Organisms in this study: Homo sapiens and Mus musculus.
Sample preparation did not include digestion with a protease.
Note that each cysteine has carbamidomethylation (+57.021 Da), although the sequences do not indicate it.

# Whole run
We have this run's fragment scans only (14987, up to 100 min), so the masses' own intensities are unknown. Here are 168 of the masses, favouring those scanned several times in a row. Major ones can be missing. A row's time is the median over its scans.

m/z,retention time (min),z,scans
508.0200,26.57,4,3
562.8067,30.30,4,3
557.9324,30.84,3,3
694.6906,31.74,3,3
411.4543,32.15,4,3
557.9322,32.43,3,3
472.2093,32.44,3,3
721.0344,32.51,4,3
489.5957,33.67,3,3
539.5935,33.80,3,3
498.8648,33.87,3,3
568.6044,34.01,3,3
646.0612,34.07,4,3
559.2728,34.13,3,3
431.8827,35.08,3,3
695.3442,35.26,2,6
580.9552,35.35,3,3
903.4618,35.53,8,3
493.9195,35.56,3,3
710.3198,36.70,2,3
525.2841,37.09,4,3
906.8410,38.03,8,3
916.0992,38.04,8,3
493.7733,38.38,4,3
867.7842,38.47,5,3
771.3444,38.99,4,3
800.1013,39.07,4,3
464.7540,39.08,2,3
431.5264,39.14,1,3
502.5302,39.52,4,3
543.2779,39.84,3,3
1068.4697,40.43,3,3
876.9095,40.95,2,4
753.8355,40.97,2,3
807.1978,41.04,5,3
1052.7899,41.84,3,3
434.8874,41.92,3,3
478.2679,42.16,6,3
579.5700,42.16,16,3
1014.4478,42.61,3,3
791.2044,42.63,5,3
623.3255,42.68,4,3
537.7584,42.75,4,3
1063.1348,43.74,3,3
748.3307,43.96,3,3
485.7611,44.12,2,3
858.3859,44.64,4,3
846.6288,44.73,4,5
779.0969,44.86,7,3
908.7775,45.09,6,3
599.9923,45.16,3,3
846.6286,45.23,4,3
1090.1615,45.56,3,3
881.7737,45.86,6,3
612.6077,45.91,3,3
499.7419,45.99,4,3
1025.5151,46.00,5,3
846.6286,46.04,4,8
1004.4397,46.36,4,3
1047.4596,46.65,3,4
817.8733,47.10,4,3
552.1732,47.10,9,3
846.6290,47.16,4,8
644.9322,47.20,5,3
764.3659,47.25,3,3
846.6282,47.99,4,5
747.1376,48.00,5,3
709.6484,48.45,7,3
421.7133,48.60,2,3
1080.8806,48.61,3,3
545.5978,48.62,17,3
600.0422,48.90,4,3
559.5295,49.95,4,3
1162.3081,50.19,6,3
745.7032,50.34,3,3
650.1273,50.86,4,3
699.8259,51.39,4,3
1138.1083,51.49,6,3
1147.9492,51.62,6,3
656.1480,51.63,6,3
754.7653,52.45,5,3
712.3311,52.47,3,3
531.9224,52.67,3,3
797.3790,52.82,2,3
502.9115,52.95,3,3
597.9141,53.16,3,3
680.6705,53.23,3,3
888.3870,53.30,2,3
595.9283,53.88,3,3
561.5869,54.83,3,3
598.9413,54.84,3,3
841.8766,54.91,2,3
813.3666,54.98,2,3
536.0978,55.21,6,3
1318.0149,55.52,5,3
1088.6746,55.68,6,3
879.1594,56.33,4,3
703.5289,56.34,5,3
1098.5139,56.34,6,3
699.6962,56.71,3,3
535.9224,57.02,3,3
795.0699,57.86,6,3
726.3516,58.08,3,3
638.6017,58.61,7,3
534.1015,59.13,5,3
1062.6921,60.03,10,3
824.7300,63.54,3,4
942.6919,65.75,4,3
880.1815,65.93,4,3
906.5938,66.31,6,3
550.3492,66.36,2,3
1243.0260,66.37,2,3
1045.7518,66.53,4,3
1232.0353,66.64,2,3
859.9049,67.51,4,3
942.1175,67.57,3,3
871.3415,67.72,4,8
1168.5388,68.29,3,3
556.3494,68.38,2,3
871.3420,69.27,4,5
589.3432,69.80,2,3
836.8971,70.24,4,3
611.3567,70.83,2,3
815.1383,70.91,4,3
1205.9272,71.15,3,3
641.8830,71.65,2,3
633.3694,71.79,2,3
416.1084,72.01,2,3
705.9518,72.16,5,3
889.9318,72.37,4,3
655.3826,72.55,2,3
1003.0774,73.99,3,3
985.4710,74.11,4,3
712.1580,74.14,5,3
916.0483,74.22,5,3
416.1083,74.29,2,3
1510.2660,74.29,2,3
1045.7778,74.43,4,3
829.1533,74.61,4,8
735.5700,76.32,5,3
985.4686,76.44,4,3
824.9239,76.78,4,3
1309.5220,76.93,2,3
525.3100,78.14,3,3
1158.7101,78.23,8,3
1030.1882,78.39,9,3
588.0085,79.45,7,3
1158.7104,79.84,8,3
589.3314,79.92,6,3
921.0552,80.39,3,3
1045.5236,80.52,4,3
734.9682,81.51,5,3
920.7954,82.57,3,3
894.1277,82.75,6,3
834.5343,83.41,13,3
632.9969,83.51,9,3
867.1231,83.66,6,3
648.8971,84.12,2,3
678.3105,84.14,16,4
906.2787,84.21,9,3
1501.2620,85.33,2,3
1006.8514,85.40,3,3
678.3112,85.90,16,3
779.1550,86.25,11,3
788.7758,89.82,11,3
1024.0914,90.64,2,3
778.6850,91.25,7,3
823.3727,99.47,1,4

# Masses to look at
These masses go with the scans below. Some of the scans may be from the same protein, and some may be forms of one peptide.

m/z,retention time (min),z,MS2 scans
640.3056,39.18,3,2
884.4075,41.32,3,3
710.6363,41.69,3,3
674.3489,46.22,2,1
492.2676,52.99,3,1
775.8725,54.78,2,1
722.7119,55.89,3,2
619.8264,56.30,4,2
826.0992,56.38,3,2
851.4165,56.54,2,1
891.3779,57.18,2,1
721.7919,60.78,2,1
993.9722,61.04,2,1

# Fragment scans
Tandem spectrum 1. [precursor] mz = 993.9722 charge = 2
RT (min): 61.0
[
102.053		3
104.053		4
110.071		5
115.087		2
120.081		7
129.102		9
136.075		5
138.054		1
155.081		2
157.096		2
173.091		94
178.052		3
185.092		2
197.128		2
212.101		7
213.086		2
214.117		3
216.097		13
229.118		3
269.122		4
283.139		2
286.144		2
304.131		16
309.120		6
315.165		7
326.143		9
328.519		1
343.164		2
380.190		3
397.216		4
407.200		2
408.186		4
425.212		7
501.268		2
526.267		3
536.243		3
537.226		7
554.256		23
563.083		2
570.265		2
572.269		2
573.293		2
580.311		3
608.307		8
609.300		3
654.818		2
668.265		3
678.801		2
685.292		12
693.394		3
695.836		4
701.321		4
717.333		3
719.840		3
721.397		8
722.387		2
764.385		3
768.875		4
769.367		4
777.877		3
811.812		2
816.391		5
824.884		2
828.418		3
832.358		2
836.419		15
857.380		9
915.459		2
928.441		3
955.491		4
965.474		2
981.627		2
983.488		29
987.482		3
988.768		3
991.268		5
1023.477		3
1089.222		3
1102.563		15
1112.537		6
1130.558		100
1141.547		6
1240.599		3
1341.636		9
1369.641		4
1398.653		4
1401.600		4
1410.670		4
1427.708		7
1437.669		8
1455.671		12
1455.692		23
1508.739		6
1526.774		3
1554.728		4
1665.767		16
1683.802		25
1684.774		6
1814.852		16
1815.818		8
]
Peak assignments:
| m/z | ion |
|---|---|
| 173.091 | y2 +PG |
| 304.131 | y3 +M |
| 857.380 | y9 |
| 216.097 | b2 +SQ |
| 315.165 | b3 +V |
| 608.307 | b6 +VGH |
| 721.397 | b7 +L |
| 836.419 | b8 +D |
| 983.488 | b9 +F |
| 1130.558 | b10 +F |
| 1341.636 | b12 +PN |
| 1398.653 | b13 +G |
| 1455.692 | b14 +G |
| 777.877 | b15++ +V |
| 1683.802 | b16 +E |
| 1814.852 | b17 +M |
| 155.081 | y2-H2O |
| 965.474 | b9-H2O |
| 1112.537 | b10-H2O |
| 1437.669 | b14-H2O |
| 719.840 | b14-NH3++ |
| 768.875 | b15-H2O++ |
| 769.367 | b15-NH3++ |
| 955.491 | a9 |
| 1102.563 | a10 |
| 129.102 | internal-VG-CO |
| 157.096 | internal-VG |
| 212.101 | internal-PN |
| 214.117 | internal-GGV |
| 229.118 | internal-LD |
| 269.122 | internal-PNG |
| 326.143 | internal-PNGG |
| 425.212 | internal-PNGGV |
| 554.256 | internal-PNGGVE |
| 102.053 | Imm-E |
| 104.053 | Imm-M |
| 110.071 | Imm-H |
| 120.081 | Imm-F |
Rank 1: SQVVGHLDFFPNGGVEMPG
Match confidence: 99%

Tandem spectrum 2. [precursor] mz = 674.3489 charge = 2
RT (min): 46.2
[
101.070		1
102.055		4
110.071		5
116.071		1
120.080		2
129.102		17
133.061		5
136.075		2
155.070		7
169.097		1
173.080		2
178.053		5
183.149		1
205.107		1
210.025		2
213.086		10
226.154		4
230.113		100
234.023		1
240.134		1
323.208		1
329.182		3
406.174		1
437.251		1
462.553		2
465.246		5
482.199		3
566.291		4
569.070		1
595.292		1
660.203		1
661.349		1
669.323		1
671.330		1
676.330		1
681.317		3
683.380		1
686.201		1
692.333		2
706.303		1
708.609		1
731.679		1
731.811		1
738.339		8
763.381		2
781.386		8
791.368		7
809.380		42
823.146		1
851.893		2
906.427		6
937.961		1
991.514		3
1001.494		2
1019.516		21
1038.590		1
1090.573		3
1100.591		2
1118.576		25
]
Peak assignments:
| m/z | ion |
|---|---|
| 133.061 | y1 +N |
| 230.113 | y2 +P |
| 329.182 | y3 +V |
| 465.246 | b4 |
| 566.291 | b5 +T |
| 681.317 | b6 +D |
| 738.339 | b7 +G |
| 809.380 | b8 +A |
| 906.427 | b9 +P |
| 1019.516 | b10 +I |
| 1118.576 | b11 +V |
| 213.086 | y2-NH3 |
| 791.368 | b8-H2O |
| 1001.494 | b10-H2O |
| 437.251 | a4 |
| 781.386 | a8 |
| 991.514 | a10 |
| 169.097 | internal-AP |
| 110.071 | Imm-H |
Rank 1: DVIHTDGAPIVPN
Match confidence: 99%

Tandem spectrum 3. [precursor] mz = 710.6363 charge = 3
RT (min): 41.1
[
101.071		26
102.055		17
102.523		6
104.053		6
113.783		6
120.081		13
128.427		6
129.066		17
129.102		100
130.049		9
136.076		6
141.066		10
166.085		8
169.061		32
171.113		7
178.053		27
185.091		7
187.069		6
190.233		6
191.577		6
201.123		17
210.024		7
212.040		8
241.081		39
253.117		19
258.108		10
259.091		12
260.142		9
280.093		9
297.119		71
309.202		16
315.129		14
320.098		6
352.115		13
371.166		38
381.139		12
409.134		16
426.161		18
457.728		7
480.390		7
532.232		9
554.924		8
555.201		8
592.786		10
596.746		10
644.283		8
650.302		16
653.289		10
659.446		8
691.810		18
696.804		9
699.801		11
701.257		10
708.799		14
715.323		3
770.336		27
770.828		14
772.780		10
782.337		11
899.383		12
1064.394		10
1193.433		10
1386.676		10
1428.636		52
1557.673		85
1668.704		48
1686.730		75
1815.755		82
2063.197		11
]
Peak assignments:
| m/z | ion |
|---|---|
| 166.085 | y1 +F |
| 253.117 | y2 +S |
| 592.786 | y10++ |
| 650.302 | y11++ +D |
| 1428.636 | y12 +E |
| 1557.673 | y13 +E |
| 1686.730 | y14 +E |
| 1815.755 | y15 +E |
| 187.069 | b2 +EG |
| 315.129 | b3 +Q |
| 770.336 | y13-H2O++ |
| 770.828 | y13-NH3++ |
| 1668.704 | y14-H2O |
| 899.383 | y15-H2O++ |
| 169.061 | b2-H2O |
| 297.119 | b3-H2O |
| 426.161 | b4-H2O |
| 555.201 | b5-H2O |
| 701.257 | b12-NH3++ |
| 102.055 | a1 |
| 201.123 | internal-LS |
| 241.081 | internal-EE-H2O |
| 258.108 | internal-QE |
| 259.091 | internal-EE |
| 260.142 | internal-MK |
| 101.071 | Imm-Q |
| 104.053 | Imm-M |
| 120.081 | Imm-F |
Rank 1: EGQEEEEDNRDSSMKLSF
Match confidence: 99%

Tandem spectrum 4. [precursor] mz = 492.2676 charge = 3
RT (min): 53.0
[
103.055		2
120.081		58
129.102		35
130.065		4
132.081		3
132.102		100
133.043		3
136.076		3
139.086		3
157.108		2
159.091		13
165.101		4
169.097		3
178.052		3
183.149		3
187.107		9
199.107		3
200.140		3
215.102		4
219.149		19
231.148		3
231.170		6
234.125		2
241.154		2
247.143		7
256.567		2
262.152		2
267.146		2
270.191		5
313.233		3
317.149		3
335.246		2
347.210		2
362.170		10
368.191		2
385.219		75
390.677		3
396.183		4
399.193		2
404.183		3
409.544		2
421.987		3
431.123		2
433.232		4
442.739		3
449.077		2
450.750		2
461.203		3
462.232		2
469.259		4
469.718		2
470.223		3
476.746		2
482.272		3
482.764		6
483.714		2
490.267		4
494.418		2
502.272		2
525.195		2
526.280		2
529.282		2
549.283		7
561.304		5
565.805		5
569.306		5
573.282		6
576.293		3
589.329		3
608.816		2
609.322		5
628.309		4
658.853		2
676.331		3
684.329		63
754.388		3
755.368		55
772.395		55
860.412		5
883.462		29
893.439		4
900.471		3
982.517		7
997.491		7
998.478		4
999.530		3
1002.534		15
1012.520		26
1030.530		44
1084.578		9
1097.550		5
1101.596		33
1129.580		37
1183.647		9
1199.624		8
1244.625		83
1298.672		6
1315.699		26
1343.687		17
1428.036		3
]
Peak assignments:
| m/z | ion |
|---|---|
| 132.102 | y1 +I |
| 231.170 | y2 +V |
| 270.191 | b2 +RL |
| 385.219 | b3 +D |
| 482.272 | b4 +P |
| 569.306 | b5 +S |
| 684.329 | b6 +D |
| 755.368 | b7 +A |
| 883.462 | b8 +K |
| 1030.530 | b9 +F |
| 1244.625 | b11 +VD |
| 1343.687 | b12 +V |
| 368.191 | b3-NH3 |
| 433.232 | b8-H2O++ |
| 1012.520 | b9-H2O |
| 1002.534 | a9 |
| 1315.699 | a12 |
| 187.107 | internal-VD-CO |
| 200.140 | internal-AK |
| 215.102 | internal-VD |
| 219.149 | internal-FV-CO |
| 247.143 | internal-FV |
| 347.210 | internal-AKF |
| 362.170 | internal-FVD |
| 462.232 | internal-DAKF |
| 490.267 | internal-KFVD |
| 120.081 | Imm-F |
Rank 1: RLDPSDAKFVDVI
Match confidence: 99%

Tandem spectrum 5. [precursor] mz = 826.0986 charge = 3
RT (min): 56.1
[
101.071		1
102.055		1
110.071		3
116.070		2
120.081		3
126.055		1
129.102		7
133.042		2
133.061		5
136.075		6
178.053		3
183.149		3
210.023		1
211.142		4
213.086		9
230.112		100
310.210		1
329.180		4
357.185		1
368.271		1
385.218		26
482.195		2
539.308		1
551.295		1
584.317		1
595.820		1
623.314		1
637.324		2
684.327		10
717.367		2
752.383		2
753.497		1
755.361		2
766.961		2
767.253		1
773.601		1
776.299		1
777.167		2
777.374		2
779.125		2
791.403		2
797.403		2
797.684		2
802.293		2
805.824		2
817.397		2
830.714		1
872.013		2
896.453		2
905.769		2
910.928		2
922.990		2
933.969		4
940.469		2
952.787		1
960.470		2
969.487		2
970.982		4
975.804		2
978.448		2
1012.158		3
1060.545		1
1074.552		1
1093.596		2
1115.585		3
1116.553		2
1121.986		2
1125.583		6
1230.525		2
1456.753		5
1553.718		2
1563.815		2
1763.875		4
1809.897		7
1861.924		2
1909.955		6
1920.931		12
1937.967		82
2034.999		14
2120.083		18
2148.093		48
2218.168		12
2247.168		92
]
Compared with scan 4, the neutral mass is about 1001.49 Da heavier. Shared peaks include that scan's b3, b6 and b7.
Peak assignments:
| m/z | ion |
|---|---|
| 133.061 | y1 +N |
| 230.112 | y2 +P |
| 329.180 | y3 +V |
| 539.308 | y5 +PI |
| 797.403 | y15++ |
| 385.218 | b3 +RLD |
| 684.327 | b6 +PSD |
| 755.361 | b7 +A |
| 1456.753 | b13 |
| 1809.897 | b16 +HTD |
| 933.969 | b17++ +G |
| 1937.967 | b18 +A |
| 969.487 | b18++ |
| 2034.999 | b19 +P |
| 2148.093 | b20 +I |
| 1074.552 | b20++ |
| 2247.168 | b21 +V |
| 213.086 | y2-NH3 |
| 1115.585 | y11-H2O |
| 1116.553 | y11-NH3 |
| 551.295 | b5-H2O |
| 896.453 | b16-H2O++ |
| 1920.931 | b18-NH3 |
| 960.470 | b18-H2O++ |
| 1909.955 | a18 |
| 183.149 | internal-PI-CO |
| 211.142 | internal-PI |
| 310.210 | internal-PIV |
| 110.071 | Imm-H |
| 120.081 | Imm-F |
Rank 1: RLDPSDAKFVDVIHTDGAPIVPN
Match confidence: 99%

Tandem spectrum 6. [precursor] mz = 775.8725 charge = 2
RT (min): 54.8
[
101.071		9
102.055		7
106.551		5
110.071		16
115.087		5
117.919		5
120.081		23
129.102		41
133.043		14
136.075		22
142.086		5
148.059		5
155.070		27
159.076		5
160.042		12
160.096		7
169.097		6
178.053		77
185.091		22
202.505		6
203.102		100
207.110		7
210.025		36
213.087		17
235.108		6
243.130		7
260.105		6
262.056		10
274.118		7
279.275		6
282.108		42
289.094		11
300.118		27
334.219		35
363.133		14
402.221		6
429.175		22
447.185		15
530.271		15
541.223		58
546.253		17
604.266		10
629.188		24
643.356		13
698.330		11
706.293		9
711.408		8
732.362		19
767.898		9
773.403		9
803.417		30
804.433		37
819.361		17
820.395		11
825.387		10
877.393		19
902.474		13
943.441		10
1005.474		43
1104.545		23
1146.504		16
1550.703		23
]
Peak assignments:
| m/z | ion |
|---|---|
| 203.102 | y2 +PS |
| 363.133 | y3 +C |
| 604.266 | y6 +IGA |
| 732.362 | y7 +K |
| 1005.474 | y9 +CL |
| 1104.545 | y10 +V |
| 213.087 | b2 +DP |
| 300.118 | b3 +S |
| 447.185 | b4 +F |
| 546.253 | b5 +V |
| 706.293 | b6 +C |
| 819.361 | b7 +L |
| 282.108 | b3-H2O |
| 429.175 | b4-H2O |
| 185.091 | a2 |
| 289.094 | internal-GAC |
| 120.081 | Imm-F |
| 133.043 | Imm-C(cam) |
Rank 1: DPSFVCLKIGACPS
Match confidence: 99%

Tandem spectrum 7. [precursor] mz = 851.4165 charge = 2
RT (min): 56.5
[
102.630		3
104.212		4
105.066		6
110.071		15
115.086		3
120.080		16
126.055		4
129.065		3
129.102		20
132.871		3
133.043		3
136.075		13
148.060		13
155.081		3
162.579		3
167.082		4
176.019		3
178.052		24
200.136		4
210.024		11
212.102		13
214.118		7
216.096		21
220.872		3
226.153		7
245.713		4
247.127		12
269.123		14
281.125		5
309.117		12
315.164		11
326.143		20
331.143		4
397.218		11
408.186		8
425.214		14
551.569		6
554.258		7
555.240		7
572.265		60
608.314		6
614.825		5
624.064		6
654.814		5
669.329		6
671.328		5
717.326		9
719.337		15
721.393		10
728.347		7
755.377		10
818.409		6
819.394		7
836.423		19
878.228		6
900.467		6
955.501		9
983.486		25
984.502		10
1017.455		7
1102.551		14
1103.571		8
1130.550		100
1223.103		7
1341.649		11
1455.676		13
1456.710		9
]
Compared with scan 1, the neutral mass is about 285.11 Da lighter. Shared peaks include that scan's b3, b6, b7, b8, b9, b10, b12 and b14. Moved by the same mass: scan 1's y9 to 572.265 (y6 here).
Peak assignments:
| m/z | ion |
|---|---|
| 148.060 | y1 +E |
| 247.127 | y2 +V |
| 572.265 | y6 |
| 719.337 | y7 +F |
| 216.096 | b2 +SQ |
| 315.164 | b3 +V |
| 608.314 | b6 +VGH |
| 721.393 | b7 +L |
| 836.423 | b8 +D |
| 983.486 | b9 +F |
| 1130.550 | b10 +F |
| 1341.649 | b12 +PN |
| 671.328 | b12++ |
| 1455.676 | b14 +GG |
| 728.347 | b14++ |
| 554.258 | y6-H2O |
| 555.240 | y6-NH3 |
| 818.409 | b8-H2O |
| 819.394 | b8-NH3 |
| 212.102 | internal-PN |
| 214.118 | internal-GGV |
| 269.123 | internal-PNG |
| 326.143 | internal-PNGG |
| 425.214 | internal-PNGGV |
| 110.071 | Imm-H |
| 120.080 | Imm-F |
Rank 1: SQVVGHLDFFPNGGVE
Match confidence: 99%

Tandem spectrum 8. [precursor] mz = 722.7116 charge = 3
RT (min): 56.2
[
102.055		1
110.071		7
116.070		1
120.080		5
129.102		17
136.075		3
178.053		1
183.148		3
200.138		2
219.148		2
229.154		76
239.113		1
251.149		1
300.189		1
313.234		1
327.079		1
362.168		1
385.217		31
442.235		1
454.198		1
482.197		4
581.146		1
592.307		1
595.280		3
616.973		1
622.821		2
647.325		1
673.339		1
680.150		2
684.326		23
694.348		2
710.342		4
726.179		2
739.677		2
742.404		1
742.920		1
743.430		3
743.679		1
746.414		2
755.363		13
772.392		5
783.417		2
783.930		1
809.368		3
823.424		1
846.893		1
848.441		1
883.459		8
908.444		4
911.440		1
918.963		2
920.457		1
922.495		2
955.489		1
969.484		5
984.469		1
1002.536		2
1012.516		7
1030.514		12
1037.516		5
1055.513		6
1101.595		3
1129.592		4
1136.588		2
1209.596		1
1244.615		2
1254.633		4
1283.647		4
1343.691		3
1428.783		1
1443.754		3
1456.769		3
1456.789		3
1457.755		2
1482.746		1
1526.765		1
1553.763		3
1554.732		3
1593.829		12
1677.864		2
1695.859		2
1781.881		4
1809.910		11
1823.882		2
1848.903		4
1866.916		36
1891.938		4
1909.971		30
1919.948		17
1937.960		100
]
Relative to scan 5, this peptide measures about 310.16 Da lighter. Recurring here: scan 5's b3, b6, b7, b13, b16, b18 and b18++. Shifted by that mass: that scan's y5 to 229.154 (y2 here).
Peak assignments:
| m/z | ion |
|---|---|
| 229.154 | y2 +PI |
| 300.189 | y3 +A |
| 710.342 | y7 |
| 823.424 | y8 +I |
| 922.495 | y9 +V |
| 1037.516 | y10 +D |
| 1136.588 | y11 +V |
| 1283.647 | y12 +F |
| 1781.881 | y17 |
| 385.217 | b3 +RLD |
| 684.326 | b6 +PSD |
| 755.363 | b7 +A |
| 883.459 | b8 +K |
| 442.235 | b8++ |
| 1030.514 | b9 +F |
| 1129.592 | b10 +V |
| 1244.615 | b11 +D |
| 622.821 | b11++ |
| 1343.691 | b12 +V |
| 1456.769 | b13 +I |
| 1593.829 | b14 +H |
| 1809.910 | b16 +TD |
| 1866.916 | b17 +G |
| 1937.960 | b18 +A |
| 969.484 | b18++ |
| 1012.516 | b9-H2O |
| 1677.864 | b15-NH3 |
| 1848.903 | b17-H2O |
| 1919.948 | b18-H2O |
| 1002.536 | a9 |
| 1101.595 | a10 |
| 1428.783 | a13 |
| 1909.971 | a18 |
| 200.138 | internal-AK |
| 239.113 | internal-HT |
| 251.149 | internal-IH |
| 362.168 | internal-FVD |
| 110.071 | Imm-H |
| 120.080 | Imm-F |
Rank 1: RLDPSDAKFVDVIHTDGAPI
Match confidence: 99%

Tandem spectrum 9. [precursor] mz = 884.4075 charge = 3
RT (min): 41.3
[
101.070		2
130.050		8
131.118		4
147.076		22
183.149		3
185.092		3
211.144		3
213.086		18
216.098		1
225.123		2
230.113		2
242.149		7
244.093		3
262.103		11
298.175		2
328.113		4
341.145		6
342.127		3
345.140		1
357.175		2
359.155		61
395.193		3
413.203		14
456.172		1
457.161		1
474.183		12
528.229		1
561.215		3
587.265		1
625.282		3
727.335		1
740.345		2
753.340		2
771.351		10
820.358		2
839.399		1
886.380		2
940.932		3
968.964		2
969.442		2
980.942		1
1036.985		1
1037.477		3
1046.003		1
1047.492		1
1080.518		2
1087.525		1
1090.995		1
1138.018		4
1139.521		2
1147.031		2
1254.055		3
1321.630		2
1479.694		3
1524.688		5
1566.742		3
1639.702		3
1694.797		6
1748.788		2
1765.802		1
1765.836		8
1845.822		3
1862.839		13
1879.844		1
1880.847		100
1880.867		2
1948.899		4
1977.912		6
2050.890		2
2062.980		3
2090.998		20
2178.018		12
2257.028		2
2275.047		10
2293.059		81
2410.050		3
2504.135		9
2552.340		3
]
Peak assignments:
| m/z | ion |
|---|---|
| 147.076 | y1 +Q |
| 262.103 | y2 +D |
| 359.155 | y3 +P |
| 474.183 | y4 +D |
| 561.215 | y5 +S |
| 771.351 | y7 +PL |
| 886.380 | y8 +D |
| 2410.050 | y22 |
| 242.149 | b2 +LQ |
| 357.175 | b3 +D |
| 587.265 | b5 +TE |
| 1087.525 | b9 |
| 1321.630 | b11 +SF |
| 1479.694 | b13 +SA |
| 1566.742 | b14 +S |
| 1694.797 | b15 +Q |
| 1765.836 | b16 +A |
| 1880.867 | b17 +D |
| 940.932 | b17++ |
| 1977.912 | b18 +P |
| 2090.998 | b19 +L |
| 1046.003 | b19++ |
| 2178.018 | b20 +S |
| 2293.059 | b21 +D |
| 1147.031 | b21++ |
| 130.050 | y1-NH3 |
| 244.093 | y2-H2O |
| 341.145 | y3-H2O |
| 342.127 | y3-NH3 |
| 456.172 | y4-H2O |
| 457.161 | y4-NH3 |
| 753.340 | y7-H2O |
| 1139.521 | y21-NH3++ |
| 225.123 | b2-NH3 |
| 839.399 | b15-NH3++ |
| 1748.788 | b16-NH3 |
| 1862.839 | b17-H2O |
| 980.942 | b18-NH3++ |
| 1036.985 | b19-H2O++ |
| 1037.477 | b19-NH3++ |
| 1080.518 | b20-H2O++ |
| 2275.047 | b21-H2O |
| 1138.018 | b21-H2O++ |
| 183.149 | internal-PL-CO |
| 185.092 | internal-DP-CO |
| 211.144 | internal-PL |
| 213.086 | internal-DP |
| 216.098 | internal-SQ |
| 298.175 | internal-PLS |
| 328.113 | internal-DPD |
| 345.140 | internal-QDT |
| 413.203 | internal-DPLS |
| 625.282 | internal-PLSDPD |
| 101.070 | Imm-Q |
Rank 1: LQDTEEKSRSFSASQADPLSDPDQ
Match confidence: 99%

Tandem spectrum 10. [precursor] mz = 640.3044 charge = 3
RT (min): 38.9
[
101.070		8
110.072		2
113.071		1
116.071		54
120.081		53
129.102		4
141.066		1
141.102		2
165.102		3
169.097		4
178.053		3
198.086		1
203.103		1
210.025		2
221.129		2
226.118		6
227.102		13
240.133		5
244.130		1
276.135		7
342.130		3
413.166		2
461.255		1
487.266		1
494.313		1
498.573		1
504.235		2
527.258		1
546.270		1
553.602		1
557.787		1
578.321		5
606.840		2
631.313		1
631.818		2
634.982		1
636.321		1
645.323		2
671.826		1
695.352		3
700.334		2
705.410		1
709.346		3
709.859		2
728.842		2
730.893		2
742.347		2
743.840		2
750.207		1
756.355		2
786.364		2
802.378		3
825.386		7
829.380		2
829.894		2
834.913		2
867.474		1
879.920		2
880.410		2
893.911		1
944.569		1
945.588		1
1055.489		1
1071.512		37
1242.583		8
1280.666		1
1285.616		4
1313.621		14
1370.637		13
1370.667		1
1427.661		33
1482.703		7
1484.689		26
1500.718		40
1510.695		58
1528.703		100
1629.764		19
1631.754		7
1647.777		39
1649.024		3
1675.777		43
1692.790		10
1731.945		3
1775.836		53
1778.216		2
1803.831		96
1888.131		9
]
Peak assignments:
| m/z | ion |
|---|---|
| 116.071 | y1 +P |
| 244.130 | y2 +Q |
| 645.323 | y14++ |
| 1647.777 | y17 +DSR |
| 1071.512 | b10 |
| 1242.583 | b13 +GGG |
| 1313.621 | b14 +A |
| 1370.637 | b15 +G |
| 1427.661 | b16 +G |
| 1528.703 | b17 +T |
| 1675.777 | b18 +F |
| 1803.831 | b19 +Q |
| 226.118 | y2-H2O |
| 227.102 | y2-NH3 |
| 1629.764 | y17-H2O |
| 527.258 | b10-H2O++ |
| 1510.695 | b17-H2O |
| 756.355 | b17-NH3++ |
| 829.380 | b18-H2O++ |
| 893.911 | b19-NH3++ |
| 1285.616 | a14 |
| 1500.718 | a17 |
| 1775.836 | a19 |
| 276.135 | internal-FQ |
| 101.070 | Imm-Q |
| 120.081 | Imm-F |
Rank 1: (ac)-ASADSRRVADGGGAGGTFQP
Match confidence: 99%

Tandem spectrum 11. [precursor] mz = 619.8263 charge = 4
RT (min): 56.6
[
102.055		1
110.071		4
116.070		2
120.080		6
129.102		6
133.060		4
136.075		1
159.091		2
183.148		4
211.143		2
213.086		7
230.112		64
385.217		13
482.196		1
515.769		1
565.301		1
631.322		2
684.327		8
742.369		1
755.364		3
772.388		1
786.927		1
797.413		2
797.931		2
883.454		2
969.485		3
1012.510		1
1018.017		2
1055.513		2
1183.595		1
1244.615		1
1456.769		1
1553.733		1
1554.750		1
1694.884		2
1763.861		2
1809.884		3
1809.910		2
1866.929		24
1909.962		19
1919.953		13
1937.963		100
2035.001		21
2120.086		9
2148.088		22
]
The same neutral mass as scan 5, at another charge and at about the same time. Shared peaks include scan 5's b13, b16, b18, b18++, b19, b20, y1 and y2.
Peak assignments:
| m/z | ion |
|---|---|
| 133.060 | y1 +N |
| 230.112 | y2 +P |
| 385.217 | b3 +RLD |
| 684.327 | b6 +PSD |
| 755.364 | b7 +A |
| 883.454 | b8 +K |
| 515.769 | b9++ +F |
| 565.301 | b10++ +V |
| 1244.615 | b11 +D |
| 1456.769 | b13 +VI |
| 797.413 | b14++ +H |
| 1694.884 | b15 +T |
| 1809.910 | b16 +D |
| 1866.929 | b17 +G |
| 1937.963 | b18 +A |
| 969.485 | b18++ |
| 2035.001 | b19 +P |
| 1018.017 | b19++ |
| 2148.088 | b20 +I |
| 213.086 | y2-NH3 |
| 1012.510 | b9-H2O |
| 1919.953 | b18-H2O |
| 1909.962 | a18 |
| 183.148 | internal-PI-CO |
| 211.143 | internal-PI |
| 110.071 | Imm-H |
| 120.080 | Imm-F |
Rank 1: RLDPSDAKFVDVIHTDGAPIVPN
Match confidence: 99%

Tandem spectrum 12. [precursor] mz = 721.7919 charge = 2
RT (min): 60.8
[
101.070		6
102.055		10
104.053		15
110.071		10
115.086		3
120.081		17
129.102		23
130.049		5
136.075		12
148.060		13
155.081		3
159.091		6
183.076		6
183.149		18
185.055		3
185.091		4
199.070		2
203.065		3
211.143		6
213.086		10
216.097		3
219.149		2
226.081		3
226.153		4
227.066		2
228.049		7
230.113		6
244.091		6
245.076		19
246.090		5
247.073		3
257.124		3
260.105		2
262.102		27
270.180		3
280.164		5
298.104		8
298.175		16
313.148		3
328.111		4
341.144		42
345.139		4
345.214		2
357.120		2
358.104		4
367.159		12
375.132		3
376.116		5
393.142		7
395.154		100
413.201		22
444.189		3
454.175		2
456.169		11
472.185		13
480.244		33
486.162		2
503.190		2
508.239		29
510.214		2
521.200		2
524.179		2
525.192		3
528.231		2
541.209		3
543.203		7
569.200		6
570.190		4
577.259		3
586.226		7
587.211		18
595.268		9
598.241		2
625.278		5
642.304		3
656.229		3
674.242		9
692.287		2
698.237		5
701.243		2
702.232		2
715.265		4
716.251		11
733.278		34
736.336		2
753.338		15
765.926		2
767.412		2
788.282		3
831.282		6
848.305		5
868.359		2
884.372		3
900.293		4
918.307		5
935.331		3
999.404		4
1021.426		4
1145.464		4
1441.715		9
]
Peak assignments:
| m/z | ion |
|---|---|
| 148.060 | y1 +E |
| 262.102 | y2 +N |
| 393.142 | y3 +M |
| 521.200 | y4 +Q |
| 733.278 | y6 +PD |
| 848.305 | y7 +D |
| 935.331 | y8 +S |
| 1145.464 | y10 +PL |
| 183.076 | b2 +(pyro)-QA |
| 298.104 | b3 +D |
| 395.154 | b4 +P |
| 508.239 | b5 +L |
| 595.268 | b6 +S |
| 130.049 | y1-H2O |
| 244.091 | y2-H2O |
| 245.076 | y2-NH3 |
| 375.132 | y3-H2O |
| 376.116 | y3-NH3 |
| 503.190 | y4-H2O |
| 715.265 | y6-H2O |
| 716.251 | y6-NH3 |
| 831.282 | y7-NH3 |
| 918.307 | y8-NH3 |
| 577.259 | b6-H2O |
| 692.287 | b7-H2O |
| 155.081 | a2 |
| 367.159 | a4 |
| 480.244 | a5 |
| 183.149 | internal-PL-CO |
| 185.055 | internal-SD-H2O |
| 185.091 | internal-DP-CO |
| 203.065 | internal-SD |
| 211.143 | internal-PL |
| 213.086 | internal-DP |
| 246.090 | internal-MN |
| 260.105 | internal-QM |
| 280.164 | internal-PLS-H2O |
| 298.175 | internal-PLS |
| 328.111 | internal-DPD |
| 341.144 | internal-PDQ |
| 413.201 | internal-DPLS |
| 456.169 | internal-DPDQ |
| 472.185 | internal-PDQM |
| 586.226 | internal-PDQMN |
| 625.278 | internal-PLSDPD |
| 101.070 | Imm-Q |
| 102.055 | Imm-E |
| 104.053 | Imm-M |
Rank 1: (pyro)-QADPLSDPDQMNE
Match confidence: 99%

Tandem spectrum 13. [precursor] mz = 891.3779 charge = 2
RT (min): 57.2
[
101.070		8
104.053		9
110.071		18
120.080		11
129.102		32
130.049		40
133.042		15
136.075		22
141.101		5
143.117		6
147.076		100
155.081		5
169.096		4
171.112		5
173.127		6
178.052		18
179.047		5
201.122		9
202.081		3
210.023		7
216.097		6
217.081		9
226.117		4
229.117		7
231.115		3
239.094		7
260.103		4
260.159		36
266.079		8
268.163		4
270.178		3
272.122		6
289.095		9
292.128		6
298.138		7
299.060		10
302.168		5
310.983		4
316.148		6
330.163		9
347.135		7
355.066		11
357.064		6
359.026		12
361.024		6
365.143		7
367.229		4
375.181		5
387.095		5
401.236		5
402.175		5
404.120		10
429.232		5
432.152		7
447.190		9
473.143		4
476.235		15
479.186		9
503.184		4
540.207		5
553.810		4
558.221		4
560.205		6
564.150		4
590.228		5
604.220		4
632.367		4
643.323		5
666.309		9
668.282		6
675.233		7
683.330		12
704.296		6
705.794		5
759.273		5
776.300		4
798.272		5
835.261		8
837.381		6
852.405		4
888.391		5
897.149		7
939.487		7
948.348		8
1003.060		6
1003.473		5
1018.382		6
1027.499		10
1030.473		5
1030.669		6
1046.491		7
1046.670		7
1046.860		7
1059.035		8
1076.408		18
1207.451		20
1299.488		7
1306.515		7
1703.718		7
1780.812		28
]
Peak assignments:
| m/z | ion |
|---|---|
| 147.076 | y1 +Q |
| 260.159 | y2 +I |
| 375.181 | y3 +D |
| 476.235 | y4 +T |
| 272.122 | b3 +GDV |
| 432.152 | b4 +C |
| 560.205 | b5 +Q |
| 675.233 | b6 +D |
| 835.261 | b7 +C |
| 948.348 | b8 +I |
| 1076.408 | b9 +Q |
| 1207.451 | b10 +M |
| 1306.515 | b11 +V |
| 130.049 | y1-NH3 |
| 298.138 | internal-VTD-H2O |
| 316.148 | internal-VTD |
| 330.163 | internal-TDI |
| 402.175 | internal-CIQ |
| 404.120 | internal-CQD |
| 429.232 | internal-VTDI |
| 447.190 | internal-MVTD |
| 503.184 | internal-DVCQ |
| 564.150 | internal-CQDC |
| 101.070 | Imm-Q |
| 104.053 | Imm-M |
| 133.042 | Imm-C(cam) |
Rank 1: GDVCQDCIQMVTDIQ
Match confidence: 99%

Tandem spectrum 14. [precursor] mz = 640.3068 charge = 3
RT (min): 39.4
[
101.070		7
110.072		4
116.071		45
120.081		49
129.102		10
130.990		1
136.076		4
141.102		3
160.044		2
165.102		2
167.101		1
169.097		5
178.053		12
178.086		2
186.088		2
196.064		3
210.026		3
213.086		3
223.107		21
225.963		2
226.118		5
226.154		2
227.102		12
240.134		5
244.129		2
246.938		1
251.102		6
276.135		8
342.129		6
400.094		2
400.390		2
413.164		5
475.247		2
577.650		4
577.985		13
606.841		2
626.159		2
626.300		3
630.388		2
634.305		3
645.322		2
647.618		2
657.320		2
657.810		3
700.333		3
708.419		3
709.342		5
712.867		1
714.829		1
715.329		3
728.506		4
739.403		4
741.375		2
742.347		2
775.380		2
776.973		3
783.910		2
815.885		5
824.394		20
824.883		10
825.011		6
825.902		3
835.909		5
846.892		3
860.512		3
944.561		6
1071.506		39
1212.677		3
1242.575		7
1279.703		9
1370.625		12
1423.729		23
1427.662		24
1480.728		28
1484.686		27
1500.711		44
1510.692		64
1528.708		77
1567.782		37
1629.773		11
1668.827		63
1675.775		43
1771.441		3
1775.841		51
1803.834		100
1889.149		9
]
Same precursor as scan 10. The peaks in common include scan 10's b15, b16, b17, b18, b19, y1, y2 and y14++.
Peak assignments:
| m/z | ion |
|---|---|
| 116.071 | y1 +P |
| 244.129 | y2 +Q |
| 645.322 | y14++ |
| 824.394 | y17++ +DSR |
| 1071.506 | b10 |
| 1242.575 | b13 +GGG |
| 657.320 | b14++ +A |
| 1370.625 | b15 +G |
| 1427.662 | b16 +G |
| 1528.708 | b17 +T |
| 1675.775 | b18 +F |
| 1803.834 | b19 +Q |
| 226.118 | y2-H2O |
| 227.102 | y2-NH3 |
| 1629.773 | y17-H2O |
| 815.885 | y17-NH3++ |
| 1510.692 | b17-H2O |
| 1500.711 | a17 |
| 1775.841 | a19 |
| 634.305 | p-H2O+++ |
| 186.088 | internal-GGA |
| 276.135 | internal-FQ |
| 101.070 | Imm-Q |
| 120.081 | Imm-F |
Rank 1: (ac)-ASADSRRVADGGGAGGTFQP
Match confidence: 99%

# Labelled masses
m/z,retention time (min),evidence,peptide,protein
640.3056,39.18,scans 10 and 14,(ac)-ASADSRRVADGGGAGGTFQP,SRPRB
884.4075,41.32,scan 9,LQDTEEKSRSFSASQADPLSDPDQ,GCG
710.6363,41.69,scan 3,EGQEEEEDNRDSSMKLSF,CHGA
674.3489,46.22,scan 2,DVIHTDGAPIVPN,PNLIP
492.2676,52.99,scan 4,RLDPSDAKFVDVI,PNLIP
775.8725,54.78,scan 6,DPSFVCLKIGACPS,PSAP
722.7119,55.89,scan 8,RLDPSDAKFVDVIHTDGAPI,PNLIP
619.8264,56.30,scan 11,RLDPSDAKFVDVIHTDGAPIVPN,PNLIP
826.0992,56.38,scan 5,RLDPSDAKFVDVIHTDGAPIVPN,PNLIP
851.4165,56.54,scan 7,SQVVGHLDFFPNGGVE,PNLIP
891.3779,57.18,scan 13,GDVCQDCIQMVTDIQ,PSAP
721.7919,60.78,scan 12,(pyro)-QADPLSDPDQMNE,GCG
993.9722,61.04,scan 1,SQVVGHLDFFPNGGVEMPG,PNLIP

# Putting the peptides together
- Scans 1, 2, 4, 5, 7, 8 and 11: 6 peptides of Pancreatic triacylglycerol lipase (PNLIP, P16233, Homo sapiens). These scans cover residues 207-229 and 235-253 of its 465 residues.
- Scans 6 and 13: 2 peptides of Prosaposin (PSAP, P07602, Homo sapiens). These scans cover residues 195-209 and 471-484 of its 524 residues.
- Scans 9 and 12: 2 peptides of Pro-glucagon (GCG, P01275, Homo sapiens). These scans cover residues 23-49 of its 180 residues.